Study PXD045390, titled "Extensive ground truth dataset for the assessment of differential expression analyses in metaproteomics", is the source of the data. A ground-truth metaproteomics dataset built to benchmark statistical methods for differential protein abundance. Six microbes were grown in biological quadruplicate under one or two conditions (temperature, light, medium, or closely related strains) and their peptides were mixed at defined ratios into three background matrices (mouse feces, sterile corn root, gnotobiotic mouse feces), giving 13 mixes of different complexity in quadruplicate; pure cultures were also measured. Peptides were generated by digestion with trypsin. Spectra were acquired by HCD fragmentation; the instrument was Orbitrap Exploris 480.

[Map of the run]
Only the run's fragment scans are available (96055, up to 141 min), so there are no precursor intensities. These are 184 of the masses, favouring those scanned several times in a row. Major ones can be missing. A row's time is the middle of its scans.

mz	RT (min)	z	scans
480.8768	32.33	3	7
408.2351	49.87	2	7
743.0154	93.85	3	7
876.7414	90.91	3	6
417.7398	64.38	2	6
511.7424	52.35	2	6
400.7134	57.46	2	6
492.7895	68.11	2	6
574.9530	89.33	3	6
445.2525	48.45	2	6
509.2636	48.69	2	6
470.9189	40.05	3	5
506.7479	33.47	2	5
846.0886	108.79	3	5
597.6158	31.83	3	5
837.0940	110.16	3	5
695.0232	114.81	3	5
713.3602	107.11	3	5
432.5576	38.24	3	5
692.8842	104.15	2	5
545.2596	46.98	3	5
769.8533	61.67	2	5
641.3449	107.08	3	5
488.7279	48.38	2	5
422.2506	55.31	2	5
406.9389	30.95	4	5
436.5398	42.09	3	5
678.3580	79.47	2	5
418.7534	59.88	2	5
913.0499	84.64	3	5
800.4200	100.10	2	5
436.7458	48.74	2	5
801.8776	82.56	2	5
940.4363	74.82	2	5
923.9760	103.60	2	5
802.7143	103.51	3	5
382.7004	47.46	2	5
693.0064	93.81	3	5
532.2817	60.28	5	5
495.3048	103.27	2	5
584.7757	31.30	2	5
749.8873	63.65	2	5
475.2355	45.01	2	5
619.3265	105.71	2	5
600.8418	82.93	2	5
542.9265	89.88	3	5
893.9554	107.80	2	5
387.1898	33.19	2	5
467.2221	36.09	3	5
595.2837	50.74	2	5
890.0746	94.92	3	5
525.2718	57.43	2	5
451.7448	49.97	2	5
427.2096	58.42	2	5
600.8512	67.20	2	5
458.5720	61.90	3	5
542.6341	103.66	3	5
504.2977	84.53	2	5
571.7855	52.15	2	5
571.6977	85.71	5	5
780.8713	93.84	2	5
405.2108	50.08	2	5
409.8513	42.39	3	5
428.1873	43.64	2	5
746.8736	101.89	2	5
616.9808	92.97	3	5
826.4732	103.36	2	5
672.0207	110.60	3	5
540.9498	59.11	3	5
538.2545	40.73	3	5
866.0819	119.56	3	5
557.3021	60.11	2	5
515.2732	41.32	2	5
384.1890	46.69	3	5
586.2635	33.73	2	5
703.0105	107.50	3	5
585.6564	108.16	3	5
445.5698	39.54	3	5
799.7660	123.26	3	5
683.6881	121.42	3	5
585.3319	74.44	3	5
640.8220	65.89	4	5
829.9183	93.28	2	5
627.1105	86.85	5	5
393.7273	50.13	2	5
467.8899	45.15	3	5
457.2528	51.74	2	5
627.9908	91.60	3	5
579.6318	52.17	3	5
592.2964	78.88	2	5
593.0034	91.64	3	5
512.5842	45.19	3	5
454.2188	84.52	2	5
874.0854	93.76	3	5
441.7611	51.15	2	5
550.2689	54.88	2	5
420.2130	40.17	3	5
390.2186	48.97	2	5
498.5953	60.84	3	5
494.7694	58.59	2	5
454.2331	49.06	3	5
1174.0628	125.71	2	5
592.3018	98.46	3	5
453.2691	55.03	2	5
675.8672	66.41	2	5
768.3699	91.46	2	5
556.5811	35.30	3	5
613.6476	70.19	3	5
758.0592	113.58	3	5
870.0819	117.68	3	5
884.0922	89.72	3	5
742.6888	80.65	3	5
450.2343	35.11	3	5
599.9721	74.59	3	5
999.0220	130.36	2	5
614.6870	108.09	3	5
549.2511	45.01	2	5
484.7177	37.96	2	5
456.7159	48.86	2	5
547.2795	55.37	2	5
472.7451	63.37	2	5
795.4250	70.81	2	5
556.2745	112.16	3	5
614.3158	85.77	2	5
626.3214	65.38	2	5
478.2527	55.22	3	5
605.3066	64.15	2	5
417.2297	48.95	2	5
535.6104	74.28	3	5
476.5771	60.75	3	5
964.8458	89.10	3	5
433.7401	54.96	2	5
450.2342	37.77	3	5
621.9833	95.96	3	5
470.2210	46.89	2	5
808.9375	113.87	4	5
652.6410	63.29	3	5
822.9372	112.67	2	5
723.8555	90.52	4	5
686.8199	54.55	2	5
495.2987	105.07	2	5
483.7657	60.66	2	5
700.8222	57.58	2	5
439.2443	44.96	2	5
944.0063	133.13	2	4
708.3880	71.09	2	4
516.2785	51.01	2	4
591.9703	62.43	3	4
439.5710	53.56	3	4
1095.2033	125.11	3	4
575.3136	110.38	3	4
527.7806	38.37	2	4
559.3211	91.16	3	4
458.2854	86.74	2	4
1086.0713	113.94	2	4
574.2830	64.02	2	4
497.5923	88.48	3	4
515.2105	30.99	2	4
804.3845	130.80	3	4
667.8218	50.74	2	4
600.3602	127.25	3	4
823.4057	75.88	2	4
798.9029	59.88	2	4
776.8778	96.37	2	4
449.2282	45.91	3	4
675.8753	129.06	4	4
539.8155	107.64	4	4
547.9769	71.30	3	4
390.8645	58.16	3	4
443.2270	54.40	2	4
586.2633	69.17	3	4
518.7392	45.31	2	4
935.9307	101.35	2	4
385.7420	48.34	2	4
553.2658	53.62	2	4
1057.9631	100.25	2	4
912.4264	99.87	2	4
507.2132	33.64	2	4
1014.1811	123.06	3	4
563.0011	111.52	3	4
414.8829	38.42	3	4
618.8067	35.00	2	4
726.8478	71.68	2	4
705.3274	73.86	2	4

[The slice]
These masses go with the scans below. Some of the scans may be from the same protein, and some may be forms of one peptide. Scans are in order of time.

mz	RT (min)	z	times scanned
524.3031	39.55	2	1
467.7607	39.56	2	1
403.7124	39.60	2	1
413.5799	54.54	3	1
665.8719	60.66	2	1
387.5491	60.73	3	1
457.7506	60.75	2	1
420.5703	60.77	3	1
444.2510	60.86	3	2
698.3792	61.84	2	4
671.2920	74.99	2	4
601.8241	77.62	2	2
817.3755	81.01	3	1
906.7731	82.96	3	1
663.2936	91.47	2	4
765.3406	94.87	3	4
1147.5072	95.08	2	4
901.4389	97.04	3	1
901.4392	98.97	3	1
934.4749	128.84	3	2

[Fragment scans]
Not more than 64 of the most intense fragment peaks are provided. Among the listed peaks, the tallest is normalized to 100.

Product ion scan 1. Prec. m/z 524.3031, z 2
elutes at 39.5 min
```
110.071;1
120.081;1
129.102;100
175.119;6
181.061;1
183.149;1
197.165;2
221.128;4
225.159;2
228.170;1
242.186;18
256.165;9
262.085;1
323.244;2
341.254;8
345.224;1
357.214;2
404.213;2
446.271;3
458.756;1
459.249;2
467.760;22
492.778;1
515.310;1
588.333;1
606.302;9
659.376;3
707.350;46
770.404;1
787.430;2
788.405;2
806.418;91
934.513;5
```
Peaks accounted for:
| m/z | ion |
|---|---|
| 175.119 | y(1) |
| 225.159 | b(2)-NH3 |
| 228.170 | KV internal |
| 242.186 | b(2) |
| 323.244 | b(3)-H2O |
| 341.254 | b(3) |
| 345.224 | y(3) |
| 446.271 | y(4) |
| 458.756 | y(8)-H2O 2+ |
| 459.249 | y(8)-NH3 2+ |
| 467.760 | y(8) 2+ |
| 606.302 | y(5) |
| 707.350 | y(6) |
| 788.405 | y(7)-H2O |
| 806.418 | y(7) |
| 934.513 | y(8) |
Putative peptide: IKVTC[Carbamidomethyl]TAVR [high]
Source protein: Aspartate-semialdehyde dehydrogenase (asd, Q1MA42, Rhizobium johnstonii)
Likely interfering peptide: NM[Oxidation]QAALGEAK, charge 2, m/z 524.76; its peaks: b(2) 262.085, y(4) 404.213, y(6) 588.333, y(7) 659.376, y(8) 787.430

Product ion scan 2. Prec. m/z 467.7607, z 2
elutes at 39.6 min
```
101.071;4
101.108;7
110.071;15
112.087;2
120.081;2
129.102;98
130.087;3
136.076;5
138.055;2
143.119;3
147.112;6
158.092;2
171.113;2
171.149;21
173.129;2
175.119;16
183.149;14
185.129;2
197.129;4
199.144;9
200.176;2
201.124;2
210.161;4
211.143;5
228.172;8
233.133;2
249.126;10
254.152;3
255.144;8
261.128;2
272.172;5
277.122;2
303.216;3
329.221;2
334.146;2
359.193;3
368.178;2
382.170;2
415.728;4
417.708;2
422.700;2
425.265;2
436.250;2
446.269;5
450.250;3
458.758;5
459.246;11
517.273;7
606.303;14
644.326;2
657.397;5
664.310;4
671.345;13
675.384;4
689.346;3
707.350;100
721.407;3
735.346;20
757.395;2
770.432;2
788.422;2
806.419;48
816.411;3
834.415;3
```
Compared with scan 1, this peptide measures about 113.08 Da lighter. Recurring here: scan 1's y(1), y(4), y(5), y(6) and y(7). Shifted by that mass: that scan's b(3) to 228.172 (b(2) here).
Peaks accounted for:
| m/z | ion |
|---|---|
| 101.108 | a(1) |
| 112.087 | immonium R-NH3 |
| 143.119 | AV-CO internal |
| 158.092 | y(1)-NH3 |
| 171.113 | AV internal |
| 173.129 | VT-CO internal |
| 175.119 | y(1) |
| 200.176 | a(2) |
| 201.124 | VT internal |
| 210.161 | b(2)-H2O |
| 211.143 | b(2)-NH3 |
| 228.172 | b(2) |
| 329.221 | b(3) |
| 446.269 | y(4) |
| 458.758 | prec-H2O 2+ |
| 459.246 | prec-NH3 2+ |
| 606.303 | y(5) |
| 689.346 | y(6)-H2O |
| 707.350 | y(6) |
| 806.419 | y(7) |
Putative peptide: KVTC[Carbamidomethyl]TAVR [high]
Source protein: Aspartate-semialdehyde dehydrogenase (asd, Q1MA42, Rhizobium johnstonii)

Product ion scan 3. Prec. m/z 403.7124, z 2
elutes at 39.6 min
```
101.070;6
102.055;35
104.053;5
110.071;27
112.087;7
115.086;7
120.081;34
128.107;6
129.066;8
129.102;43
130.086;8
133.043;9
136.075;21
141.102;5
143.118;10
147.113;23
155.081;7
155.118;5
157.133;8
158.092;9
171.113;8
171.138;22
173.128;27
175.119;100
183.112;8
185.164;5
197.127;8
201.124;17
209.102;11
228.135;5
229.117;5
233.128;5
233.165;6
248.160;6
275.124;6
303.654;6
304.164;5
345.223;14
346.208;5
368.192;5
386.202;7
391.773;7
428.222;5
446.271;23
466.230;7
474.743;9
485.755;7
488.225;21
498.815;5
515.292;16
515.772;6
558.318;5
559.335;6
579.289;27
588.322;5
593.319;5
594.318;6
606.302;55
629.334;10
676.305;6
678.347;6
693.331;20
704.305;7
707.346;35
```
Against scan 2, this peptide measures about 128.10 Da lighter. Shared peaks include scan 2's y(1), y(4), y(5) and y(6). Moved by the same mass: that scan's b(3) to 201.124 (b(2) here).
Peaks accounted for:
| m/z | ion |
|---|---|
| 112.087 | immonium R-NH3 |
| 133.043 | immonium C(cam) |
| 158.092 | y(1)-NH3 |
| 173.128 | a(2) |
| 175.119 | y(1) |
| 183.112 | b(2)-H2O |
| 201.124 | b(2) |
| 303.654 | y(5) 2+ |
| 345.223 | y(3) |
| 446.271 | y(4) |
| 606.302 | y(5) |
| 707.346 | y(6) |
Putative peptide: VTC[Carbamidomethyl]TAVR [fairly high]
Source protein: Aspartate-semialdehyde dehydrogenase (asd, Q1MA42, Rhizobium johnstonii)

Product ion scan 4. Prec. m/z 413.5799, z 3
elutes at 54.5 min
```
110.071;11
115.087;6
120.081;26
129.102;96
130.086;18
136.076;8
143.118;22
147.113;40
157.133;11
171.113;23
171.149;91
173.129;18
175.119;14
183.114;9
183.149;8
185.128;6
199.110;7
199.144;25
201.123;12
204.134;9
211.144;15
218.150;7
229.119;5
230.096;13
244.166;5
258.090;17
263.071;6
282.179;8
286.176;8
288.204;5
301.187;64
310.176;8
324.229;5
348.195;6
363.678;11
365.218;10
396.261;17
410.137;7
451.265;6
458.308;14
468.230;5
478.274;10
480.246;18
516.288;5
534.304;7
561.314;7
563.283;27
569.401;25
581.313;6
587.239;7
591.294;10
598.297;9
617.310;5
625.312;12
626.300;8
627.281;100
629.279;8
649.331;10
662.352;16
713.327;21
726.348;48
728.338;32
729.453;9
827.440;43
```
Peaks accounted for:
| m/z | ion |
|---|---|
| 110.071 | immonium H |
| 120.081 | immonium F |
| 129.102 | y(1)-H2O |
| 130.086 | y(1)-NH3 |
| 143.118 | a(2) |
| 147.113 | y(1) |
| 171.113 | b(2) |
| 183.114 | y(3) 2+ |
| 201.123 | y(2)-NH3 |
| 218.150 | y(2) |
| 348.195 | y(3)-NH3 |
| 365.218 | y(3) |
| 478.274 | y(8) 2+ |
| 480.246 | y(4) |
| 617.310 | y(5) |
| 827.440 | y(7) |
Putative peptide: VALKPLHDFAK [high]
Source protein: Aspartate-semialdehyde dehydrogenase (asd, Q1MA42, Rhizobium johnstonii)

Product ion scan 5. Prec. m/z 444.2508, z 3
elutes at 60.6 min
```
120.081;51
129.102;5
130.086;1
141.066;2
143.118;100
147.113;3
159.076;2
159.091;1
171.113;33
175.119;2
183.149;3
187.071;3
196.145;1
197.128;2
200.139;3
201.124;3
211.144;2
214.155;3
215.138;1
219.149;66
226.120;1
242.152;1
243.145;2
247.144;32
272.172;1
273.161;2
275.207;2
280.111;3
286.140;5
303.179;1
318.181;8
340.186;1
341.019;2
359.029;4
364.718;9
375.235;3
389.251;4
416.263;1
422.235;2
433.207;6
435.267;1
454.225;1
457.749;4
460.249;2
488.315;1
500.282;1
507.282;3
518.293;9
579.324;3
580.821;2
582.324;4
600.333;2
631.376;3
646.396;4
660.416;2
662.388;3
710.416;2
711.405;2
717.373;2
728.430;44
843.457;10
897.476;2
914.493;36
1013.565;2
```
Peaks accounted for:
| m/z | ion |
|---|---|
| 120.081 | immonium F |
| 129.102 | y(1)-H2O |
| 130.086 | y(1)-NH3 |
| 143.118 | a(2) |
| 147.113 | y(1) |
| 159.076 | AD-CO internal |
| 171.113 | b(2) |
| 183.149 | PI-CO internal |
| 187.071 | AD internal |
| 211.144 | PI internal |
| 219.149 | VF-CO internal |
| 243.145 | NK internal |
| 247.144 | VF internal |
| 275.207 | y(2) |
| 286.140 | VAD internal |
| 318.181 | b(3) |
| 340.186 | PIE internal |
| 364.718 | y(6) 2+ |
| 389.251 | y(3) |
| 422.235 | y(7) 2+ |
| 433.207 | FVAD internal |
| 457.749 | y(8) 2+ |
| 500.282 | y(4)-H2O |
| 507.282 | y(9) 2+ |
| 518.293 | y(4) |
| 580.821 | y(10) 2+ |
| 582.324 | PIENK internal |
| 631.376 | y(5) |
| 710.416 | y(6)-H2O |
| 711.405 | y(6)-NH3 |
| 728.430 | y(6) |
| 843.457 | y(7) |
| 897.476 | y(8)-NH3 |
| 914.493 | y(8) |
| 1013.565 | y(9) |
Putative peptide: AVFVADPIENKK [high]
Source protein: Aspartate-semialdehyde dehydrogenase (asd, Q1MA42, Rhizobium johnstonii)

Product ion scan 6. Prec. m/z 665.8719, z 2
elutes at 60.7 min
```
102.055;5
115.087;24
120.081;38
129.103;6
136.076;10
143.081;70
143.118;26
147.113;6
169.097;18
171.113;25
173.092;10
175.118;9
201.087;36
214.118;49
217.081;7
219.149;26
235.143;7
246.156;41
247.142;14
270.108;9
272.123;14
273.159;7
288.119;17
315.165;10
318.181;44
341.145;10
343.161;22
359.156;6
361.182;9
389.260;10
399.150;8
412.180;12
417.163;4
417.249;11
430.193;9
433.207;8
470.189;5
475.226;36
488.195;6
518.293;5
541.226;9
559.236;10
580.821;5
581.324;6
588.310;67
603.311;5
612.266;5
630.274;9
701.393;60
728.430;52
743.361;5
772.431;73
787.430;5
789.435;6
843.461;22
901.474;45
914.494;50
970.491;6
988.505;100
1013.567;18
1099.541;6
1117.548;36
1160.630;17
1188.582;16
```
The same neutral mass as scan 5, in a different charge state and at about the same time. Recurring here: scan 5's b(3), y(1), y(4), y(6), y(7), y(8), y(9) and y(10) 2+.
Peaks accounted for:
| m/z | ion |
|---|---|
| 102.055 | immonium E |
| 120.081 | immonium F |
| 129.103 | y(1)-H2O |
| 143.118 | a(2) |
| 147.113 | y(1) |
| 171.113 | b(2) |
| 318.181 | b(3) |
| 417.249 | b(4) |
| 433.207 | FVAD internal |
| 518.293 | y(4) |
| 580.821 | y(10) 2+ |
| 581.324 | y(10) 2+ iso1 |
| 603.311 | b(6) |
| 728.430 | y(6) |
| 843.461 | y(7) |
| 914.494 | y(8) |
| 1013.567 | y(9) |
| 1160.630 | y(10) |
Putative peptide: AVFVADPIENKK [high]
Source protein: Aspartate-semialdehyde dehydrogenase (asd, Q1MA42, Rhizobium johnstonii)
Likely interfering peptide: AAAESEALLNDAR, charge 2, m/z 665.83; its peaks: b(2) 143.081, y(1) 175.118, b(3) 214.118, y(2) 246.156, b(4) 343.161, y(3) 361.182, b(5) 430.193, y(4) 475.226, b(6) 559.236, y(5) 588.310, b(7) 630.274, y(6) 701.393, b(8) 743.361, y(7) 772.431, y(8) 901.474, y(9) 988.505, y(10) 1117.548, y(11) 1188.582

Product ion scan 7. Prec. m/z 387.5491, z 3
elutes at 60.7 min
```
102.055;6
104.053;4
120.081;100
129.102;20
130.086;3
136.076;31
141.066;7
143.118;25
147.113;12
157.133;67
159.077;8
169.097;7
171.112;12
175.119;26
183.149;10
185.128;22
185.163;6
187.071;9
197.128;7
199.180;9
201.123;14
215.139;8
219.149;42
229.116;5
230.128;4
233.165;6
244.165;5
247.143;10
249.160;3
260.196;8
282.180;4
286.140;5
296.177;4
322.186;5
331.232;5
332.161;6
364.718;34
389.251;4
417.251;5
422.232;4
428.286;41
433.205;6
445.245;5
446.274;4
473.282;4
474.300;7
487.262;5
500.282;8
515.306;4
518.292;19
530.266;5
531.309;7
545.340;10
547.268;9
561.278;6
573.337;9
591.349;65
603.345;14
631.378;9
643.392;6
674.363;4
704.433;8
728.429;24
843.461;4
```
Relative to scan 6, the neutral mass is about 170.10 Da lighter. Recurring here: that scan's y(1), y(4), y(6) and y(7). Moved by the same mass: scan 6's b(4) to 247.143 (b(2) here), b(6) to 433.205 (b(4) here).
Peaks accounted for:
| m/z | ion |
|---|---|
| 102.055 | immonium E |
| 120.081 | immonium F |
| 129.102 | y(1)-H2O |
| 130.086 | y(1)-NH3 |
| 147.113 | y(1) |
| 219.149 | a(2) |
| 247.143 | b(2) |
| 286.140 | VAD internal |
| 364.718 | y(6) 2+ |
| 389.251 | y(3) |
| 422.232 | y(7) 2+ |
| 433.205 | b(4) |
| 500.282 | y(4)-H2O |
| 518.292 | y(4) |
| 530.266 | b(5) |
| 631.378 | y(5) |
| 728.429 | y(6) |
| 843.461 | y(7) |
Putative peptide: FVADPIENKK [high]
Source protein: Aspartate-semialdehyde dehydrogenase (asd, Q1MA42, Rhizobium johnstonii)

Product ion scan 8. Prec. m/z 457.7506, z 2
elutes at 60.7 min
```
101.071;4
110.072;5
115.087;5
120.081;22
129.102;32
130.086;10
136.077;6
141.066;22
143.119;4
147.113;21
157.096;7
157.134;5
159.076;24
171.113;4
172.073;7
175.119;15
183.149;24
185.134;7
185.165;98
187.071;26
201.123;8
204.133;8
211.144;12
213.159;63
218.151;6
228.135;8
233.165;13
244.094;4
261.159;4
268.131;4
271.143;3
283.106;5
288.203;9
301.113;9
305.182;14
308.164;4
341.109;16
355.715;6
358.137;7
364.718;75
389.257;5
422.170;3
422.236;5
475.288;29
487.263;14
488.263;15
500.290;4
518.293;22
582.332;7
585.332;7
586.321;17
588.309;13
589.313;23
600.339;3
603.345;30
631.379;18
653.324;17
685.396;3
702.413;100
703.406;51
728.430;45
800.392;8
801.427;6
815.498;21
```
Relative to scan 7, the neutral mass is about 246.14 Da lighter. Shared peaks include that scan's y(1), y(4), y(5), y(6), y(6) 2+ and y(7) 2+. Moved by the same mass: scan 7's b(4) to 187.071 (b(2) here).
Peaks accounted for:
| m/z | ion |
|---|---|
| 129.102 | y(1)-H2O |
| 130.086 | y(1)-NH3 |
| 147.113 | y(1) |
| 159.076 | a(2) |
| 187.071 | b(2) |
| 355.715 | y(6)-H2O 2+ |
| 364.718 | y(6) 2+ |
| 422.236 | y(7) 2+ |
| 518.293 | y(4) |
| 631.379 | y(5) |
| 728.430 | y(6) |
Putative peptide: ADPIENKK [high]
Source protein: Aspartate-semialdehyde dehydrogenase (asd, Q1MA42, Rhizobium johnstonii)

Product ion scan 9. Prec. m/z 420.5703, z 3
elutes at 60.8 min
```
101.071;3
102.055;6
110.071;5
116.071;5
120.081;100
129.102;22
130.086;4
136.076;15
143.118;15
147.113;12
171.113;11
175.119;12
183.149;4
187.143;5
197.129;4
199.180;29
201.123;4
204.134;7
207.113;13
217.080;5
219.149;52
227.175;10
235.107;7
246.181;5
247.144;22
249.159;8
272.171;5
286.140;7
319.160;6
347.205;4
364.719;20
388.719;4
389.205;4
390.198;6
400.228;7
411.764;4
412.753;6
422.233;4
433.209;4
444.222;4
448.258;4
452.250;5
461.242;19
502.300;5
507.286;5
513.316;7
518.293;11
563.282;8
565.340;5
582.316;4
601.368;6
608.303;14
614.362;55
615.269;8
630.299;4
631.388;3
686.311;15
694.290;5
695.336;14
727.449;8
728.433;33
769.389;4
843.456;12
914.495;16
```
Relative to scan 6, the neutral mass is about 71.04 Da lighter. The peaks in common include scan 6's y(1), y(4), y(6), y(7) and y(8). Shifted by that mass: scan 6's b(3) to 247.144 (b(2) here).
Peaks accounted for:
| m/z | ion |
|---|---|
| 102.055 | immonium E |
| 120.081 | immonium F |
| 129.102 | y(1)-H2O |
| 130.086 | y(1)-NH3 |
| 143.118 | VA-CO internal |
| 147.113 | y(1) |
| 171.113 | VA internal |
| 219.149 | a(2) |
| 247.144 | b(2) |
| 286.140 | VAD internal |
| 364.719 | y(6) 2+ |
| 422.233 | y(7) 2+ |
| 433.209 | FVAD internal |
| 507.286 | y(9) 2+ |
| 518.293 | y(4) |
| 728.433 | y(6) |
| 843.456 | y(7) |
| 914.495 | y(8) |
Putative peptide: VFVADPIENKK [high]
Source protein: Aspartate-semialdehyde dehydrogenase (asd, Q1MA42, Rhizobium johnstonii)

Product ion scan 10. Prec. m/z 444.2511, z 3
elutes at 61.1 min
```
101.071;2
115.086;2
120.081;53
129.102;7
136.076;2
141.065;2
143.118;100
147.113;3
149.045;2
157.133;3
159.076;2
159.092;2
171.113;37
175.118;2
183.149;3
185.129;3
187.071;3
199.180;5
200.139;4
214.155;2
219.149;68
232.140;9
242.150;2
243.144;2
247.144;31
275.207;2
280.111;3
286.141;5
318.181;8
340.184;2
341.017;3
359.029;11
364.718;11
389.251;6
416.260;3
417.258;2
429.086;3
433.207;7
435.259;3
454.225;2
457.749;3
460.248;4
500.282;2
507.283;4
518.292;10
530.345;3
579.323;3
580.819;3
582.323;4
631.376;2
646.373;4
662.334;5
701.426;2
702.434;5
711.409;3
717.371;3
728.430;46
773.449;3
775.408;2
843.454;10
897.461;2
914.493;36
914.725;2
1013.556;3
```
The same precursor as scan 5 and at about the same time. Recurring here: that scan's y(6), y(6) 2+, y(7), y(8), y(8) 2+, y(9), y(9) 2+ and y(10) 2+.
Peaks accounted for:
| m/z | ion |
|---|---|
| 120.081 | immonium F |
| 129.102 | y(1)-H2O |
| 143.118 | a(2) |
| 147.113 | y(1) |
| 159.076 | AD-CO internal |
| 171.113 | b(2) |
| 187.071 | AD internal |
| 219.149 | VF-CO internal |
| 243.144 | NK internal |
| 247.144 | VF internal |
| 275.207 | y(2) |
| 286.141 | VAD internal |
| 318.181 | b(3) |
| 340.184 | PIE internal |
| 364.718 | y(6) 2+ |
| 389.251 | y(3) |
| 433.207 | FVAD internal |
| 457.749 | y(8) 2+ |
| 500.282 | y(4)-H2O |
| 507.283 | y(9) 2+ |
| 518.292 | y(4) |
| 580.819 | y(10) 2+ |
| 582.323 | PIENK internal |
| 631.376 | y(5) |
| 711.409 | y(6)-NH3 |
| 728.430 | y(6) |
| 843.454 | y(7) |
| 897.461 | y(8)-NH3 |
| 914.493 | y(8) |
| 1013.556 | y(9) |
Putative peptide: AVFVADPIENKK [high]
Source protein: Aspartate-semialdehyde dehydrogenase (asd, Q1MA42, Rhizobium johnstonii)

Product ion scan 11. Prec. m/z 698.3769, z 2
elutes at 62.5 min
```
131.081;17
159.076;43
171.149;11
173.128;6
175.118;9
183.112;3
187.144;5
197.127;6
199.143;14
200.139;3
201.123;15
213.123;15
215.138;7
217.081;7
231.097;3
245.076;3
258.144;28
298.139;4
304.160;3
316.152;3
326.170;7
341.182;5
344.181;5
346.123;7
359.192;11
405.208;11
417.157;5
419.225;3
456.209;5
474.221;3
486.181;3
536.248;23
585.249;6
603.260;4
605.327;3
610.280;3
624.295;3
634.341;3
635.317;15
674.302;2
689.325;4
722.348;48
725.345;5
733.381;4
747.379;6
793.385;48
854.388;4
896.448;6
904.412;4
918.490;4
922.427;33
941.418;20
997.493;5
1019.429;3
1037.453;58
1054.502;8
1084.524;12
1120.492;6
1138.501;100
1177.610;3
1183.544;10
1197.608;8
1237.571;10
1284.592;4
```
Peaks accounted for:
| m/z | ion |
|---|---|
| 171.149 | a(2) |
| 199.143 | b(2) |
| 258.144 | y(3)-NH3 |
| 419.225 | y(5) |
| 605.327 | y(7) |
| 733.381 | y(8) |
| 896.448 | y(9) |
| 997.493 | y(10) |
| 1084.524 | y(11) |
| 1197.608 | y(12) |
Putative peptide: VVISTYQSVSGAGK [fairly high]
Source protein: Aspartate-semialdehyde dehydrogenase (asd, Q1MA42, Rhizobium johnstonii)
Likely interfering peptide: SAVTDEASVMTER, charge 2, m/z 698.32; its peaks: b(2) 159.076, y(1) 175.118, y(2) 304.160, b(4) 359.192, y(3) 405.208, b(5) 474.221, y(4) 536.248, b(6) 603.260, y(5) 635.317, b(7) 674.302, y(6) 722.348, y(7) 793.385, y(8) 922.427, y(9) 1037.453, y(10) 1138.501, y(11) 1237.571

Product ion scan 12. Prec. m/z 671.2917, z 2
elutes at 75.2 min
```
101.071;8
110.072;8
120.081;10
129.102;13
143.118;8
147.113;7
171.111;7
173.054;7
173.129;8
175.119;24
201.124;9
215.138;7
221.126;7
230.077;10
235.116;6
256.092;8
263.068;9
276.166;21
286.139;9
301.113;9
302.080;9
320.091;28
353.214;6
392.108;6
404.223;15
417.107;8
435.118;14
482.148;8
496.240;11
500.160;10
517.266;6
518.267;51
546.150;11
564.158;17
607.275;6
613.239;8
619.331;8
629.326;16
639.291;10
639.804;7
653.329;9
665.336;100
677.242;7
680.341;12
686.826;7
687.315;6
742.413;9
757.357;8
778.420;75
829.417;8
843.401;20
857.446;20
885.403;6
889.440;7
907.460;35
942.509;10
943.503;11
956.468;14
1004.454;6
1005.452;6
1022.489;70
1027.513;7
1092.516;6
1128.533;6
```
Peaks accounted for:
| m/z | ion |
|---|---|
| 101.071 | immonium Q |
| 120.081 | immonium F |
| 173.054 | b(2) |
| 175.119 | y(1) |
| 256.092 | b(3)-CH4SO |
| 263.068 | M[Oxidation]D internal |
| 276.166 | y(2) |
| 302.080 | b(3)-H2O |
| 320.091 | b(3) |
| 404.223 | y(3) |
| 417.107 | b(4)-H2O |
| 435.118 | b(4) |
| 500.160 | b(5)-CH4SO |
| 518.267 | y(4) |
| 546.150 | b(5)-H2O |
| 564.158 | b(5) |
| 639.291 | prec-CH4SO 2+ |
| 665.336 | y(5) |
| 677.242 | b(6) |
| 778.420 | y(6) |
| 907.460 | y(7) |
| 1022.489 | y(8) |
Putative peptide: DGM[Oxidation]DELFNQTR [high]
Source protein: Aspartate-semialdehyde dehydrogenase (asd, Q1MA42, Rhizobium johnstonii)

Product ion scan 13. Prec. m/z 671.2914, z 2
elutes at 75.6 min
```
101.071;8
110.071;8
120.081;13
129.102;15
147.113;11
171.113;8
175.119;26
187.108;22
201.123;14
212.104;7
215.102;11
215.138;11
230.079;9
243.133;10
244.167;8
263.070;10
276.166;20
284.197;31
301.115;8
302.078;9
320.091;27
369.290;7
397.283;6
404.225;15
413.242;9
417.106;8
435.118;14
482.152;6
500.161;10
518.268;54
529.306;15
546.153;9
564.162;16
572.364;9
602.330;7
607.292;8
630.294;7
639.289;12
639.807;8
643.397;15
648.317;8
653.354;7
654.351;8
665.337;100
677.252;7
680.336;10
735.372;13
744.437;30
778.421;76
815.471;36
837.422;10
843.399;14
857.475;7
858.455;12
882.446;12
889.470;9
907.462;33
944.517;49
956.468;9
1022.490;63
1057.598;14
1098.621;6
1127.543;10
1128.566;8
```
Same precursor as scan 12 and at about the same time. Shared peaks include scan 12's y(1), y(2), y(3), y(4), y(5), y(6), y(7) and y(8).
Peaks accounted for:
| m/z | ion |
|---|---|
| 101.071 | immonium Q |
| 120.081 | immonium F |
| 175.119 | y(1) |
| 215.138 | EL-CO internal |
| 243.133 | EL internal |
| 263.070 | M[Oxidation]D internal |
| 276.166 | y(2) |
| 302.078 | b(3)-H2O |
| 320.091 | b(3) |
| 404.225 | y(3) |
| 417.106 | b(4)-H2O |
| 435.118 | b(4) |
| 500.161 | b(5)-CH4SO |
| 518.268 | y(4) |
| 546.153 | b(5)-H2O |
| 564.162 | b(5) |
| 639.289 | prec-CH4SO 2+ |
| 665.337 | y(5) |
| 778.421 | y(6) |
| 907.462 | y(7) |
| 1022.490 | y(8) |
Putative peptide: DGM[Oxidation]DELFNQTR [high]
Source protein: Aspartate-semialdehyde dehydrogenase (asd, Q1MA42, Rhizobium johnstonii)

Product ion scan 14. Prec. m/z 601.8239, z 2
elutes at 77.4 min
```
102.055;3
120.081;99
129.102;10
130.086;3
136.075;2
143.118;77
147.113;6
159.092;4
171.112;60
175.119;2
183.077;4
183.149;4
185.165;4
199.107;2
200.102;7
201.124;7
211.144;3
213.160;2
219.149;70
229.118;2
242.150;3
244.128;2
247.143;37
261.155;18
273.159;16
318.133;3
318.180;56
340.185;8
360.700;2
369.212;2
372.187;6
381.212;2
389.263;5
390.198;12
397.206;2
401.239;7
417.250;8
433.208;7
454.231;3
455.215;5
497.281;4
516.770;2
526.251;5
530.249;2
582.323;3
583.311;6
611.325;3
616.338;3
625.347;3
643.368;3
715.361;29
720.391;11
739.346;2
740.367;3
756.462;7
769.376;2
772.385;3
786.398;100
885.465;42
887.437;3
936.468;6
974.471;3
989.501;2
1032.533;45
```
Compared with scan 6, this peptide measures about 128.10 Da lighter. The peaks in common include that scan's b(2), b(3), b(4) and y(1). Moved by the same mass: scan 6's y(4) to 390.198 (y(3) here), y(7) to 715.361 (y(6) here), y(8) to 786.398 (y(7) here), y(9) to 885.465 (y(8) here), y(10) to 1032.533 (y(9) here).
Peaks accounted for:
| m/z | ion |
|---|---|
| 102.055 | immonium E |
| 120.081 | immonium F |
| 129.102 | y(1)-H2O |
| 130.086 | y(1)-NH3 |
| 143.118 | a(2) |
| 147.113 | y(1) |
| 171.112 | b(2) |
| 183.149 | PI-CO internal |
| 211.144 | PI internal |
| 219.149 | VF-CO internal |
| 244.128 | y(2)-NH3 |
| 247.143 | VF internal |
| 261.155 | y(2) |
| 318.180 | b(3) |
| 340.185 | PIE internal |
| 372.187 | y(3)-H2O |
| 390.198 | y(3) |
| 397.206 | ADPI internal |
| 417.250 | b(4) |
| 433.208 | FVAD internal |
| 454.231 | PIEN internal |
| 455.215 | DPIE internal |
| 516.770 | y(9) 2+ |
| 582.323 | y(5)-H2O |
| 583.311 | y(5)-NH3 |
| 715.361 | y(6) |
| 769.376 | y(7)-NH3 |
| 786.398 | y(7) |
| 885.465 | y(8) |
| 1032.533 | y(9) |
Putative peptide: AVFVADPIENK [high]
Source protein: Aspartate-semialdehyde dehydrogenase (asd, Q1MA42, Rhizobium johnstonii)
Likely interfering peptide: KVVQSTLLSEPELYAK, charge 3, m/z 602.34; its peaks: y(3) 381.212, y(6) 720.391, b(7) 756.462, y(8) 936.468

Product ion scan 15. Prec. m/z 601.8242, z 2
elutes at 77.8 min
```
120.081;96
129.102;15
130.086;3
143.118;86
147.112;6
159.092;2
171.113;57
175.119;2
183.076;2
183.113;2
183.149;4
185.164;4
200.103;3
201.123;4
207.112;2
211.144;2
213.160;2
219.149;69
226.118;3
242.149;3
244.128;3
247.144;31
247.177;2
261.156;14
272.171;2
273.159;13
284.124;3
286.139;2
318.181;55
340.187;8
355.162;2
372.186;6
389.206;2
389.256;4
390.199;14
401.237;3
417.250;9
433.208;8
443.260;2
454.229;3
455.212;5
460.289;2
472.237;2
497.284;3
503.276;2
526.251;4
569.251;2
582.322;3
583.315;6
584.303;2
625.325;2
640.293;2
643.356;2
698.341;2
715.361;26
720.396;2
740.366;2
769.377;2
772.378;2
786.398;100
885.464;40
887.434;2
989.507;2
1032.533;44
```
Same precursor as scan 14 and at about the same time. The peaks in common include scan 14's b(4), y(1), y(2), y(3), y(6), y(7), y(8) and y(9).
Peaks accounted for:
| m/z | ion |
|---|---|
| 120.081 | immonium F |
| 129.102 | y(1)-H2O |
| 130.086 | y(1)-NH3 |
| 143.118 | a(2) |
| 147.112 | y(1) |
| 171.113 | b(2) |
| 183.149 | PI-CO internal |
| 211.144 | PI internal |
| 219.149 | VF-CO internal |
| 244.128 | y(2)-NH3 |
| 247.144 | VF internal |
| 261.156 | y(2) |
| 284.124 | ADP internal |
| 286.139 | VAD internal |
| 318.181 | b(3) |
| 340.187 | PIE internal |
| 372.186 | y(3)-H2O |
| 389.256 | a(4) |
| 390.199 | y(3) |
| 417.250 | b(4) |
| 433.208 | FVAD internal |
| 454.229 | PIEN internal |
| 455.212 | DPIE internal |
| 503.276 | y(4) |
| 582.322 | y(5)-H2O |
| 698.341 | y(6)-NH3 |
| 715.361 | y(6) |
| 769.377 | y(7)-NH3 |
| 786.398 | y(7) |
| 885.464 | y(8) |
| 1032.533 | y(9) |
Putative peptide: AVFVADPIENK [high]
Source protein: Aspartate-semialdehyde dehydrogenase (asd, Q1MA42, Rhizobium johnstonii)

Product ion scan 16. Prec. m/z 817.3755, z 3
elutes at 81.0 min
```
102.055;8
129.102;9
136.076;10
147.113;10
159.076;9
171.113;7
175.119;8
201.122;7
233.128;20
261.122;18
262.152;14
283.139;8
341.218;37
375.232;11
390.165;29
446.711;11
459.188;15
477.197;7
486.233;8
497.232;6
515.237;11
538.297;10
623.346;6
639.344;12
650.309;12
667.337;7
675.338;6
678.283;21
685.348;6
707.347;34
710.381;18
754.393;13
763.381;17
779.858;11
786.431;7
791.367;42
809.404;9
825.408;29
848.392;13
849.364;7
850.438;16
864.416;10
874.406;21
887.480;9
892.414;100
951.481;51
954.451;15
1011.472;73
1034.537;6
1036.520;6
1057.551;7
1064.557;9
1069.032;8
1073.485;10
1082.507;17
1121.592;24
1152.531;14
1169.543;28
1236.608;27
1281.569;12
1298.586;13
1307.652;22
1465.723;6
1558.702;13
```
Peaks accounted for:
| m/z | ion |
|---|---|
| 102.055 | immonium E |
| 136.076 | immonium Y |
| 159.076 | SA internal |
| 175.119 | y(1) |
| 201.122 | IS internal |
| 233.128 | PY-CO internal |
| 261.122 | PY internal |
| 262.152 | y(2) |
| 375.232 | y(3) |
| 390.165 | PYE internal |
| 446.711 | b(8) 2+ |
| 477.197 | PYES internal |
| 486.233 | b(9)-H2O 2+ |
| 497.232 | y(9)-H2O 2+ |
| 538.297 | y(4) |
| 639.344 | y(5) |
| 678.283 | b(6) |
| 710.381 | y(6) |
| 779.858 | y(14) 2+ |
| 791.367 | b(7) |
| 825.408 | y(7) |
| 864.416 | a(8) |
| 874.406 | b(8)-H2O |
| 892.414 | b(8) |
| 954.451 | y(8) |
| 1011.472 | y(9) |
| 1082.507 | y(10) |
| 1152.531 | b(10) |
| 1169.543 | y(11) |
| 1281.569 | b(11) |
| 1298.586 | y(12) |
| 1558.702 | y(14) |
Putative peptide: REDGGYITPYESAGEDATYISR [high]
Source protein: Aspartate-semialdehyde dehydrogenase (asd, Q1MA42, Rhizobium johnstonii)

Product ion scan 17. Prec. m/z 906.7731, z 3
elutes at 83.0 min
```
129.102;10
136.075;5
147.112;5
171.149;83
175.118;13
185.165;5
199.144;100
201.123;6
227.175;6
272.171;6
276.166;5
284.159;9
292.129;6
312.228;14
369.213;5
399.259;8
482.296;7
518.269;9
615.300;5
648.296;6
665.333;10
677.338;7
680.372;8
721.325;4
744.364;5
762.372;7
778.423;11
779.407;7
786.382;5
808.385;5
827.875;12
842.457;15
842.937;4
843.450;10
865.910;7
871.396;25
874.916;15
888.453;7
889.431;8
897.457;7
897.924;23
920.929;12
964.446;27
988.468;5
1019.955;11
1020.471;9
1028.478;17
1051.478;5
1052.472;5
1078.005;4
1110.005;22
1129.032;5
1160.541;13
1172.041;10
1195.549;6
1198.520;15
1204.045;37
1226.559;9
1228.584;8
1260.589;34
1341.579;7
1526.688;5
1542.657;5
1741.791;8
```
Compared with scan 12, the neutral mass is about 1376.73 Da heavier. Recurring here: scan 12's y(1), y(2), y(4), y(5) and y(6).
Peaks accounted for:
| m/z | ion |
|---|---|
| 136.075 | immonium Y |
| 171.149 | a(2) |
| 175.118 | y(1) |
| 199.144 | b(2) |
| 201.123 | IS internal |
| 276.166 | y(2) |
| 292.129 | YQ internal |
| 312.228 | b(3) |
| 399.259 | b(4) |
| 482.296 | b(5)-H2O |
| 518.269 | y(4) |
| 665.333 | y(5) |
| 680.372 | b(14)-H2O 2+ |
| 778.423 | y(6) |
| 827.875 | y(15) 2+ |
| 871.396 | y(16) 2+ |
| 897.924 | b(18)-NH3 2+ |
| 920.929 | y(17) 2+ |
| 964.446 | y(18) 2+ |
| 1019.955 | y(19)-NH3 2+ |
| 1028.478 | y(19) 2+ |
| 1078.005 | y(20)-CH4SO 2+ |
| 1110.005 | y(20) 2+ |
| 1160.541 | y(21) 2+ |
| 1172.041 | y(22)-CH4SO 2+ |
| 1195.549 | y(22)-NH3 2+ |
| 1204.045 | y(22) 2+ |
| 1226.559 | y(10) |
| 1228.584 | y(23)-CH4SO 2+ |
| 1260.589 | y(23) 2+ |
| 1341.579 | y(11) |
| 1526.688 | y(13) |
| 1741.791 | y(16) |
Putative peptide: VVISTYQSVSGAGKDGM[Oxidation]DELFNQTR [high]
Source protein: Aspartate-semialdehyde dehydrogenase (asd, Q1MA42, Rhizobium johnstonii)

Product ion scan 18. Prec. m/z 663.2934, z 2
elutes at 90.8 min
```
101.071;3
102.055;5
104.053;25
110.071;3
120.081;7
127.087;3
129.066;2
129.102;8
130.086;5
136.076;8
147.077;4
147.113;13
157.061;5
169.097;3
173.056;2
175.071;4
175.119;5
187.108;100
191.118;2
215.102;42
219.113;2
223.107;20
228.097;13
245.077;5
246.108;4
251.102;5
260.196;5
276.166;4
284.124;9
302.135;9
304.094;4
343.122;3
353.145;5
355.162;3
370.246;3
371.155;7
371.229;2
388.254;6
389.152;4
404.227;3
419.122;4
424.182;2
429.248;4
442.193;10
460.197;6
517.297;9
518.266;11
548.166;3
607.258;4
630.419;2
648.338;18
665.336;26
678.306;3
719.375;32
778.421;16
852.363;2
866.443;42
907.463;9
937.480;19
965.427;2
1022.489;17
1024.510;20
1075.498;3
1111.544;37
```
Relative to scan 13, this peptide measures about 16.00 Da lighter. Recurring here: scan 13's y(1), y(2), y(3), y(4), y(5), y(6), y(7) and y(8). Shifted by that mass: scan 13's b(3) to 304.094, b(4) to 419.122, b(5) to 548.166.
Peaks accounted for:
| m/z | ion |
|---|---|
| 101.071 | immonium Q |
| 102.055 | immonium E |
| 104.053 | immonium M |
| 120.081 | immonium F |
| 173.056 | b(2) |
| 175.119 | y(1) |
| 276.166 | y(2) |
| 304.094 | b(3) |
| 404.227 | y(3) |
| 419.122 | b(4) |
| 518.266 | y(4) |
| 548.166 | b(5) |
| 665.336 | y(5) |
| 778.421 | y(6) |
| 907.463 | y(7) |
| 1022.489 | y(8) |
Putative peptide: DGMDELFNQTR [high]
Source protein: Aspartate-semialdehyde dehydrogenase (asd, Q1MA42, Rhizobium johnstonii)
Likely interfering peptide: DVSSAFAMEQIK, charge 2, m/z 663.32; its peaks: y(1) 147.113, b(2) 215.102, y(2) 260.196, b(3) 302.135, y(3) 388.254, y(4) 517.297, y(5) 648.338, b(7) 678.306, y(6) 719.375, y(7) 866.443, y(8) 937.480, y(9) 1024.510, y(10) 1111.544

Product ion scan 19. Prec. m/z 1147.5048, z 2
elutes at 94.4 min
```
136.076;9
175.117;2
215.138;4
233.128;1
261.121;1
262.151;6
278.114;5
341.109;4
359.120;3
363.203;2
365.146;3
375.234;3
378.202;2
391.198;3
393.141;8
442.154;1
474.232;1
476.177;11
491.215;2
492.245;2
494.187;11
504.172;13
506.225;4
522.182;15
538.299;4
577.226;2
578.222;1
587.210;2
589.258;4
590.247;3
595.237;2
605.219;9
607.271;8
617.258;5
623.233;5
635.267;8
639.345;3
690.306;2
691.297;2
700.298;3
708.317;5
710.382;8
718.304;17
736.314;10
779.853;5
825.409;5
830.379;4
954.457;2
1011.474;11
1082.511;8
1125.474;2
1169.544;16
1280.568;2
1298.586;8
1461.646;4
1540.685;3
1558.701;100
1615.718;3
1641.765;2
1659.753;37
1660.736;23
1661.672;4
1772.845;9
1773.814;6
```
Relative to scan 16, this peptide measures about 156.11 Da lighter. The peaks in common include that scan's y(7), y(8), y(9), y(10), y(11), y(12), y(14) and y(14) 2+. Moved by the same mass: scan 16's b(6) to 522.182 (b(5) here), b(7) to 635.267 (b(6) here), b(8) to 736.314 (b(7) here), b(11) to 1125.474 (b(10) here).
Peaks accounted for:
| m/z | ion |
|---|---|
| 136.076 | immonium Y |
| 175.117 | y(1) |
| 215.138 | IT internal |
| 233.128 | PY-CO internal |
| 261.121 | PY internal |
| 262.151 | y(2) |
| 278.114 | GGY internal |
| 341.109 | b(4)-H2O |
| 359.120 | b(4) |
| 375.234 | y(3) |
| 378.202 | YIT internal |
| 391.198 | GGYI internal |
| 393.141 | DGGY internal |
| 491.215 | TPYE internal |
| 494.187 | a(5) |
| 504.172 | b(5)-H2O |
| 522.182 | b(5) |
| 538.299 | y(4) |
| 607.271 | a(6) |
| 617.258 | b(6)-H2O |
| 635.267 | b(6) |
| 639.345 | y(5) |
| 708.317 | a(7) |
| 710.382 | y(6) |
| 718.304 | b(7)-H2O |
| 736.314 | b(7) |
| 779.853 | y(14) 2+ |
| 825.409 | y(7) |
| 830.379 | y(15) 2+ |
| 954.457 | y(8) |
| 1011.474 | y(9) |
| 1082.511 | y(10) |
| 1125.474 | b(10) |
| 1169.544 | y(11) |
| 1280.568 | y(12)-H2O |
| 1298.586 | y(12) |
| 1461.646 | y(13) |
| 1540.685 | y(14)-H2O |
| 1558.701 | y(14) |
| 1659.753 | y(15) |
| 1772.845 | y(16) |
Putative peptide: EDGGYITPYESAGEDATYISR [high]
Source protein: Aspartate-semialdehyde dehydrogenase (asd, Q1MA42, Rhizobium johnstonii)

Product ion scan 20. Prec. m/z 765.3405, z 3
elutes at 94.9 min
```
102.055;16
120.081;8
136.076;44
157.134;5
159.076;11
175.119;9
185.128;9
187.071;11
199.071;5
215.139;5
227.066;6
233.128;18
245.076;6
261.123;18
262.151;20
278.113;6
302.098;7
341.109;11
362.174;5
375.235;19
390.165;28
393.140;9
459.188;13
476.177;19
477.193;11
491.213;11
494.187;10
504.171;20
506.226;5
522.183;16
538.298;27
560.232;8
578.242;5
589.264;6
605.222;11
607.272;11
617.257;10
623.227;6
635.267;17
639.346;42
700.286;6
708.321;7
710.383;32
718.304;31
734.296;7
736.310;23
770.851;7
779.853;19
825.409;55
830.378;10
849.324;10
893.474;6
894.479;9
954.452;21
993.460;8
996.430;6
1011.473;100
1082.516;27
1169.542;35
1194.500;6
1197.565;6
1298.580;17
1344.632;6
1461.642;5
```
Same neutral mass as scan 19, at another charge and at about the same time. The peaks in common include scan 19's y(8), y(9), y(10), y(11), y(12), y(13), y(14) 2+ and y(15) 2+.
Peaks accounted for:
| m/z | ion |
|---|---|
| 102.055 | a(1) |
| 136.076 | immonium Y |
| 159.076 | SA internal |
| 175.119 | y(1) |
| 187.071 | GE internal |
| 215.139 | IT internal |
| 227.066 | b(2)-H2O |
| 233.128 | PY-CO internal |
| 245.076 | b(2) |
| 261.123 | PY internal |
| 262.151 | y(2) |
| 278.113 | GGY internal |
| 302.098 | b(3) |
| 341.109 | b(4)-H2O |
| 375.235 | y(3) |
| 390.165 | PYE internal |
| 393.140 | DGGY internal |
| 491.213 | TPYE internal |
| 494.187 | a(5) |
| 504.171 | b(5)-H2O |
| 522.183 | b(5) |
| 538.298 | y(4) |
| 607.272 | a(6) |
| 617.257 | b(6)-H2O |
| 635.267 | b(6) |
| 639.346 | y(5) |
| 708.321 | a(7) |
| 710.383 | y(6) |
| 718.304 | b(7)-H2O |
| 736.310 | b(7) |
| 770.851 | y(14)-H2O 2+ |
| 779.853 | y(14) 2+ |
| 825.409 | y(7) |
| 830.378 | y(15) 2+ |
| 954.452 | y(8) |
| 993.460 | y(9)-H2O |
| 996.430 | b(9) |
| 1011.473 | y(9) |
| 1082.516 | y(10) |
| 1169.542 | y(11) |
| 1194.500 | b(11)-H2O |
| 1298.580 | y(12) |
| 1461.642 | y(13) |
Putative peptide: EDGGYITPYESAGEDATYISR [high]
Source protein: Aspartate-semialdehyde dehydrogenase (asd, Q1MA42, Rhizobium johnstonii)

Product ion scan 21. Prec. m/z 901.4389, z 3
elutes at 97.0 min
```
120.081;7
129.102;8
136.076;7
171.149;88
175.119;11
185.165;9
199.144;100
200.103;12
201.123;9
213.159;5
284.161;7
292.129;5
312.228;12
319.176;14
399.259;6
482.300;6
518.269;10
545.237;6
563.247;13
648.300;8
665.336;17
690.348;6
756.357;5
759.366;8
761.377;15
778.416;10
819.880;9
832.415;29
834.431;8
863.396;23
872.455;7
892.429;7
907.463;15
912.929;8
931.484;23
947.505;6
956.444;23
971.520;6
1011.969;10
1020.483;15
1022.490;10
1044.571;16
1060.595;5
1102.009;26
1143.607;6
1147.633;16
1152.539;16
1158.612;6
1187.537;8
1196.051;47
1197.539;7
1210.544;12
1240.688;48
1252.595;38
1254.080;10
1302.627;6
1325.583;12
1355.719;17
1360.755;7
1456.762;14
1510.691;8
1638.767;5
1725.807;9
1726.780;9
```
Compared with scan 17, the neutral mass is about 16.00 Da lighter. Shared peaks include scan 17's b(2), b(3), b(4), y(1), y(4), y(5) and y(6). Moved by the same mass, divided by the ion's charge: that scan's y(10) to 1210.544, y(11) to 1325.583, y(13) to 1510.691, y(15) 2+ to 819.880, y(16) 2+ to 863.396.
Peaks accounted for:
| m/z | ion |
|---|---|
| 120.081 | immonium F |
| 136.076 | immonium Y |
| 171.149 | a(2) |
| 175.119 | y(1) |
| 185.165 | VI-CO internal |
| 199.144 | b(2) |
| 201.123 | IS internal |
| 213.159 | VI internal |
| 292.129 | YQ internal |
| 312.228 | b(3) |
| 399.259 | b(4) |
| 482.300 | b(5)-H2O |
| 518.269 | y(4) |
| 665.336 | y(5) |
| 778.416 | y(6) |
| 819.880 | y(15) 2+ |
| 863.396 | y(16) 2+ |
| 907.463 | y(7) |
| 912.929 | y(17) 2+ |
| 956.444 | y(18) 2+ |
| 1011.969 | y(19)-NH3 2+ |
| 1020.483 | y(19) 2+ |
| 1022.490 | y(8) |
| 1102.009 | y(20) 2+ |
| 1152.539 | y(21) 2+ |
| 1187.537 | y(22)-NH3 2+ |
| 1196.051 | y(22) 2+ |
| 1210.544 | y(10) |
| 1252.595 | y(23) 2+ |
| 1325.583 | y(11) |
| 1510.691 | y(13) |
| 1638.767 | y(15) |
Putative peptide: VVISTYQSVSGAGKDGMDELFNQTR [high]
Source protein: Aspartate-semialdehyde dehydrogenase (asd, Q1MA42, Rhizobium johnstonii)
Likely interfering peptide: AAGFTDPVLVAANDGVGTK, charge 2, m/z 901.97; its peaks: b(3) 200.103, b(6) 563.247, b(8) 759.366, y(8) 761.377, y(9) 832.415, b(9) 872.455, y(10) 931.484, b(10) 971.520, y(11) 1044.571, y(13) 1240.688, y(14) 1355.719, y(15) 1456.762

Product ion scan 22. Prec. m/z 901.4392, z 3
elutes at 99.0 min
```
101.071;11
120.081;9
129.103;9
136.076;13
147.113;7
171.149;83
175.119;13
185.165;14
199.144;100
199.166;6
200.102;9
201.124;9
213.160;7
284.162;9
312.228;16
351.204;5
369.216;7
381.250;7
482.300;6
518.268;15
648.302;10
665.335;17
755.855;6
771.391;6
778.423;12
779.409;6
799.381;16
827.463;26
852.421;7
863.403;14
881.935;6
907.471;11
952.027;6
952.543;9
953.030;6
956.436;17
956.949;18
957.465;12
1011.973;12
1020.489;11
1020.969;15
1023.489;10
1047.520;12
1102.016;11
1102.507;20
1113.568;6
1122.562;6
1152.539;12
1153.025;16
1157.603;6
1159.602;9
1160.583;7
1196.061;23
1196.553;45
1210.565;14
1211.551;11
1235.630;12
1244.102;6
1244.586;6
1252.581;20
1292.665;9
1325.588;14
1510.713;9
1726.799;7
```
The same precursor as scan 21, but 2 min later. The peaks in common include that scan's y(13), y(16) 2+, y(18) 2+, y(19) 2+, y(20) 2+, y(21) 2+, y(22) 2+ and y(23) 2+.
Peaks accounted for:
| m/z | ion |
|---|---|
| 101.071 | immonium Q |
| 120.081 | immonium F |
| 136.076 | immonium Y |
| 171.149 | a(2) |
| 175.119 | y(1) |
| 185.165 | VI-CO internal |
| 199.144 | b(2) |
| 201.124 | IS internal |
| 213.160 | VI internal |
| 312.228 | b(3) |
| 381.250 | b(4)-H2O |
| 482.300 | b(5)-H2O |
| 518.268 | y(4) |
| 648.302 | y(5)-NH3 |
| 665.335 | y(5) |
| 755.855 | y(13) 2+ |
| 778.423 | y(6) |
| 863.403 | y(16) 2+ |
| 907.471 | y(7) |
| 956.436 | y(18) 2+ |
| 1011.973 | y(19)-NH3 2+ |
| 1020.489 | y(19) 2+ |
| 1047.520 | b(10)-NH3 |
| 1102.016 | y(20) 2+ |
| 1152.539 | y(21) 2+ |
| 1196.061 | y(22) 2+ |
| 1196.553 | y(22) 2+ iso1 |
| 1210.565 | y(10) |
| 1244.102 | y(23)-NH3 2+ |
| 1252.581 | y(23) 2+ |
| 1325.588 | y(11) |
| 1510.713 | y(13) |
Putative peptide: VVISTYQSVSGAGKDGMDELFNQTR [high]
Source protein: Aspartate-semialdehyde dehydrogenase (asd, Q1MA42, Rhizobium johnstonii)

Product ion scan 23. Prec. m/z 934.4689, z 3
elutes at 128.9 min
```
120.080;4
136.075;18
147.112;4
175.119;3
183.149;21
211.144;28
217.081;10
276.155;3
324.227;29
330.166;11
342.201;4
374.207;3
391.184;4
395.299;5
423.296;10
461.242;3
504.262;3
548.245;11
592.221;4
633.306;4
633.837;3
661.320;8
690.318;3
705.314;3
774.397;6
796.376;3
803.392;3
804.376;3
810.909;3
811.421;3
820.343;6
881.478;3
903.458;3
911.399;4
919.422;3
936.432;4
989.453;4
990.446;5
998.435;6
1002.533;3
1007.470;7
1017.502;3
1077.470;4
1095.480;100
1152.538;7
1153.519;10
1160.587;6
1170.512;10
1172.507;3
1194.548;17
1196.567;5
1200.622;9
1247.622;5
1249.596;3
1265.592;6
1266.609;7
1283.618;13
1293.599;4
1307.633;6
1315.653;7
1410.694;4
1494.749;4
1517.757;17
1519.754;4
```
Peaks accounted for:
| m/z | ion |
|---|---|
| 136.075 | immonium Y |
| 147.112 | y(1) |
| 183.149 | IP-CO internal |
| 211.144 | IP internal |
| 217.081 | b(2) |
| 276.155 | y(2) |
| 324.227 | IPL internal |
| 330.166 | b(3) |
| 374.207 | YIP internal |
| 391.184 | y(3) |
| 423.296 | PLLV internal |
| 504.262 | y(4) |
| 548.245 | y(9) 2+ |
| 592.221 | PSDYE internal |
| 633.306 | y(5) |
| 690.318 | b(6)-H2O |
| 796.376 | y(6) |
| 803.392 | b(7)-H2O |
| 804.376 | b(7)-NH3 |
| 911.399 | y(7) |
| 936.432 | b(8) |
| 989.453 | b(9)-H2O |
| 990.446 | b(9)-NH3 |
| 998.435 | y(8) |
| 1007.470 | b(9) |
| 1077.470 | y(9)-H2O |
| 1095.480 | y(9) |
| 1152.538 | b(10)-H2O |
| 1153.519 | b(10)-NH3 |
| 1170.512 | b(10) |
| 1194.548 | y(10) |
| 1265.592 | b(11)-H2O |
| 1266.609 | b(11)-NH3 |
| 1283.618 | b(11) |
| 1307.633 | y(11) |
| 1517.757 | y(13) |
Putative peptide: SELYNTIDAYIPLLVPSDYEIDEK picked at isotope +1 [fairly high]
Source protein: Protein translocase subunit SecA (secA, Q1MB97, Rhizobium johnstonii)

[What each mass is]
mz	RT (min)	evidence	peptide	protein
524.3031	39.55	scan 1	IKVTC[Carbamidomethyl]TAVR	asd
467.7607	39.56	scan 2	KVTC[Carbamidomethyl]TAVR	asd
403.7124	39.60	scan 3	VTC[Carbamidomethyl]TAVR	asd
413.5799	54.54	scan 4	VALKPLHDFAK	asd
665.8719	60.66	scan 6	AVFVADPIENKK	asd
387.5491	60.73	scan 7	FVADPIENKK	asd
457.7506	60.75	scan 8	ADPIENKK	asd
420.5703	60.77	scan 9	VFVADPIENKK	asd
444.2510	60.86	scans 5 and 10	AVFVADPIENKK	asd
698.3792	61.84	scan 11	VVISTYQSVSGAGK	asd
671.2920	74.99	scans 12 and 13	DGM[Oxidation]DELFNQTR	asd
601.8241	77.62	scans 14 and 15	AVFVADPIENK	asd
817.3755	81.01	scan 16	REDGGYITPYESAGEDATYISR	asd
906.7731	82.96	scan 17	VVISTYQSVSGAGKDGM[Oxidation]DELFNQTR	asd
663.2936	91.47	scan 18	DGMDELFNQTR	asd
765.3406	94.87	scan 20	EDGGYITPYESAGEDATYISR	asd
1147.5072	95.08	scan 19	EDGGYITPYESAGEDATYISR	asd
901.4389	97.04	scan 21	VVISTYQSVSGAGKDGMDELFNQTR	asd
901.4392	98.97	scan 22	VVISTYQSVSGAGKDGMDELFNQTR	asd
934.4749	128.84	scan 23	SELYNTIDAYIPLLVPSDYEIDEK picked at isotope +1	secA

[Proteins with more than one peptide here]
- Scans 1, 2, 3, 4, 5, 6, 7, 8, 9, 10, 11, 12, 13, 14, 15, 16, 17, 18, 19, 20, 21 and 22: 14 peptides of Aspartate-semialdehyde dehydrogenase (asd, Q1MA42, Rhizobium johnstonii). These scans cover residues 137-147, 151-187, 227-235 and 275-296 of its 344 residues.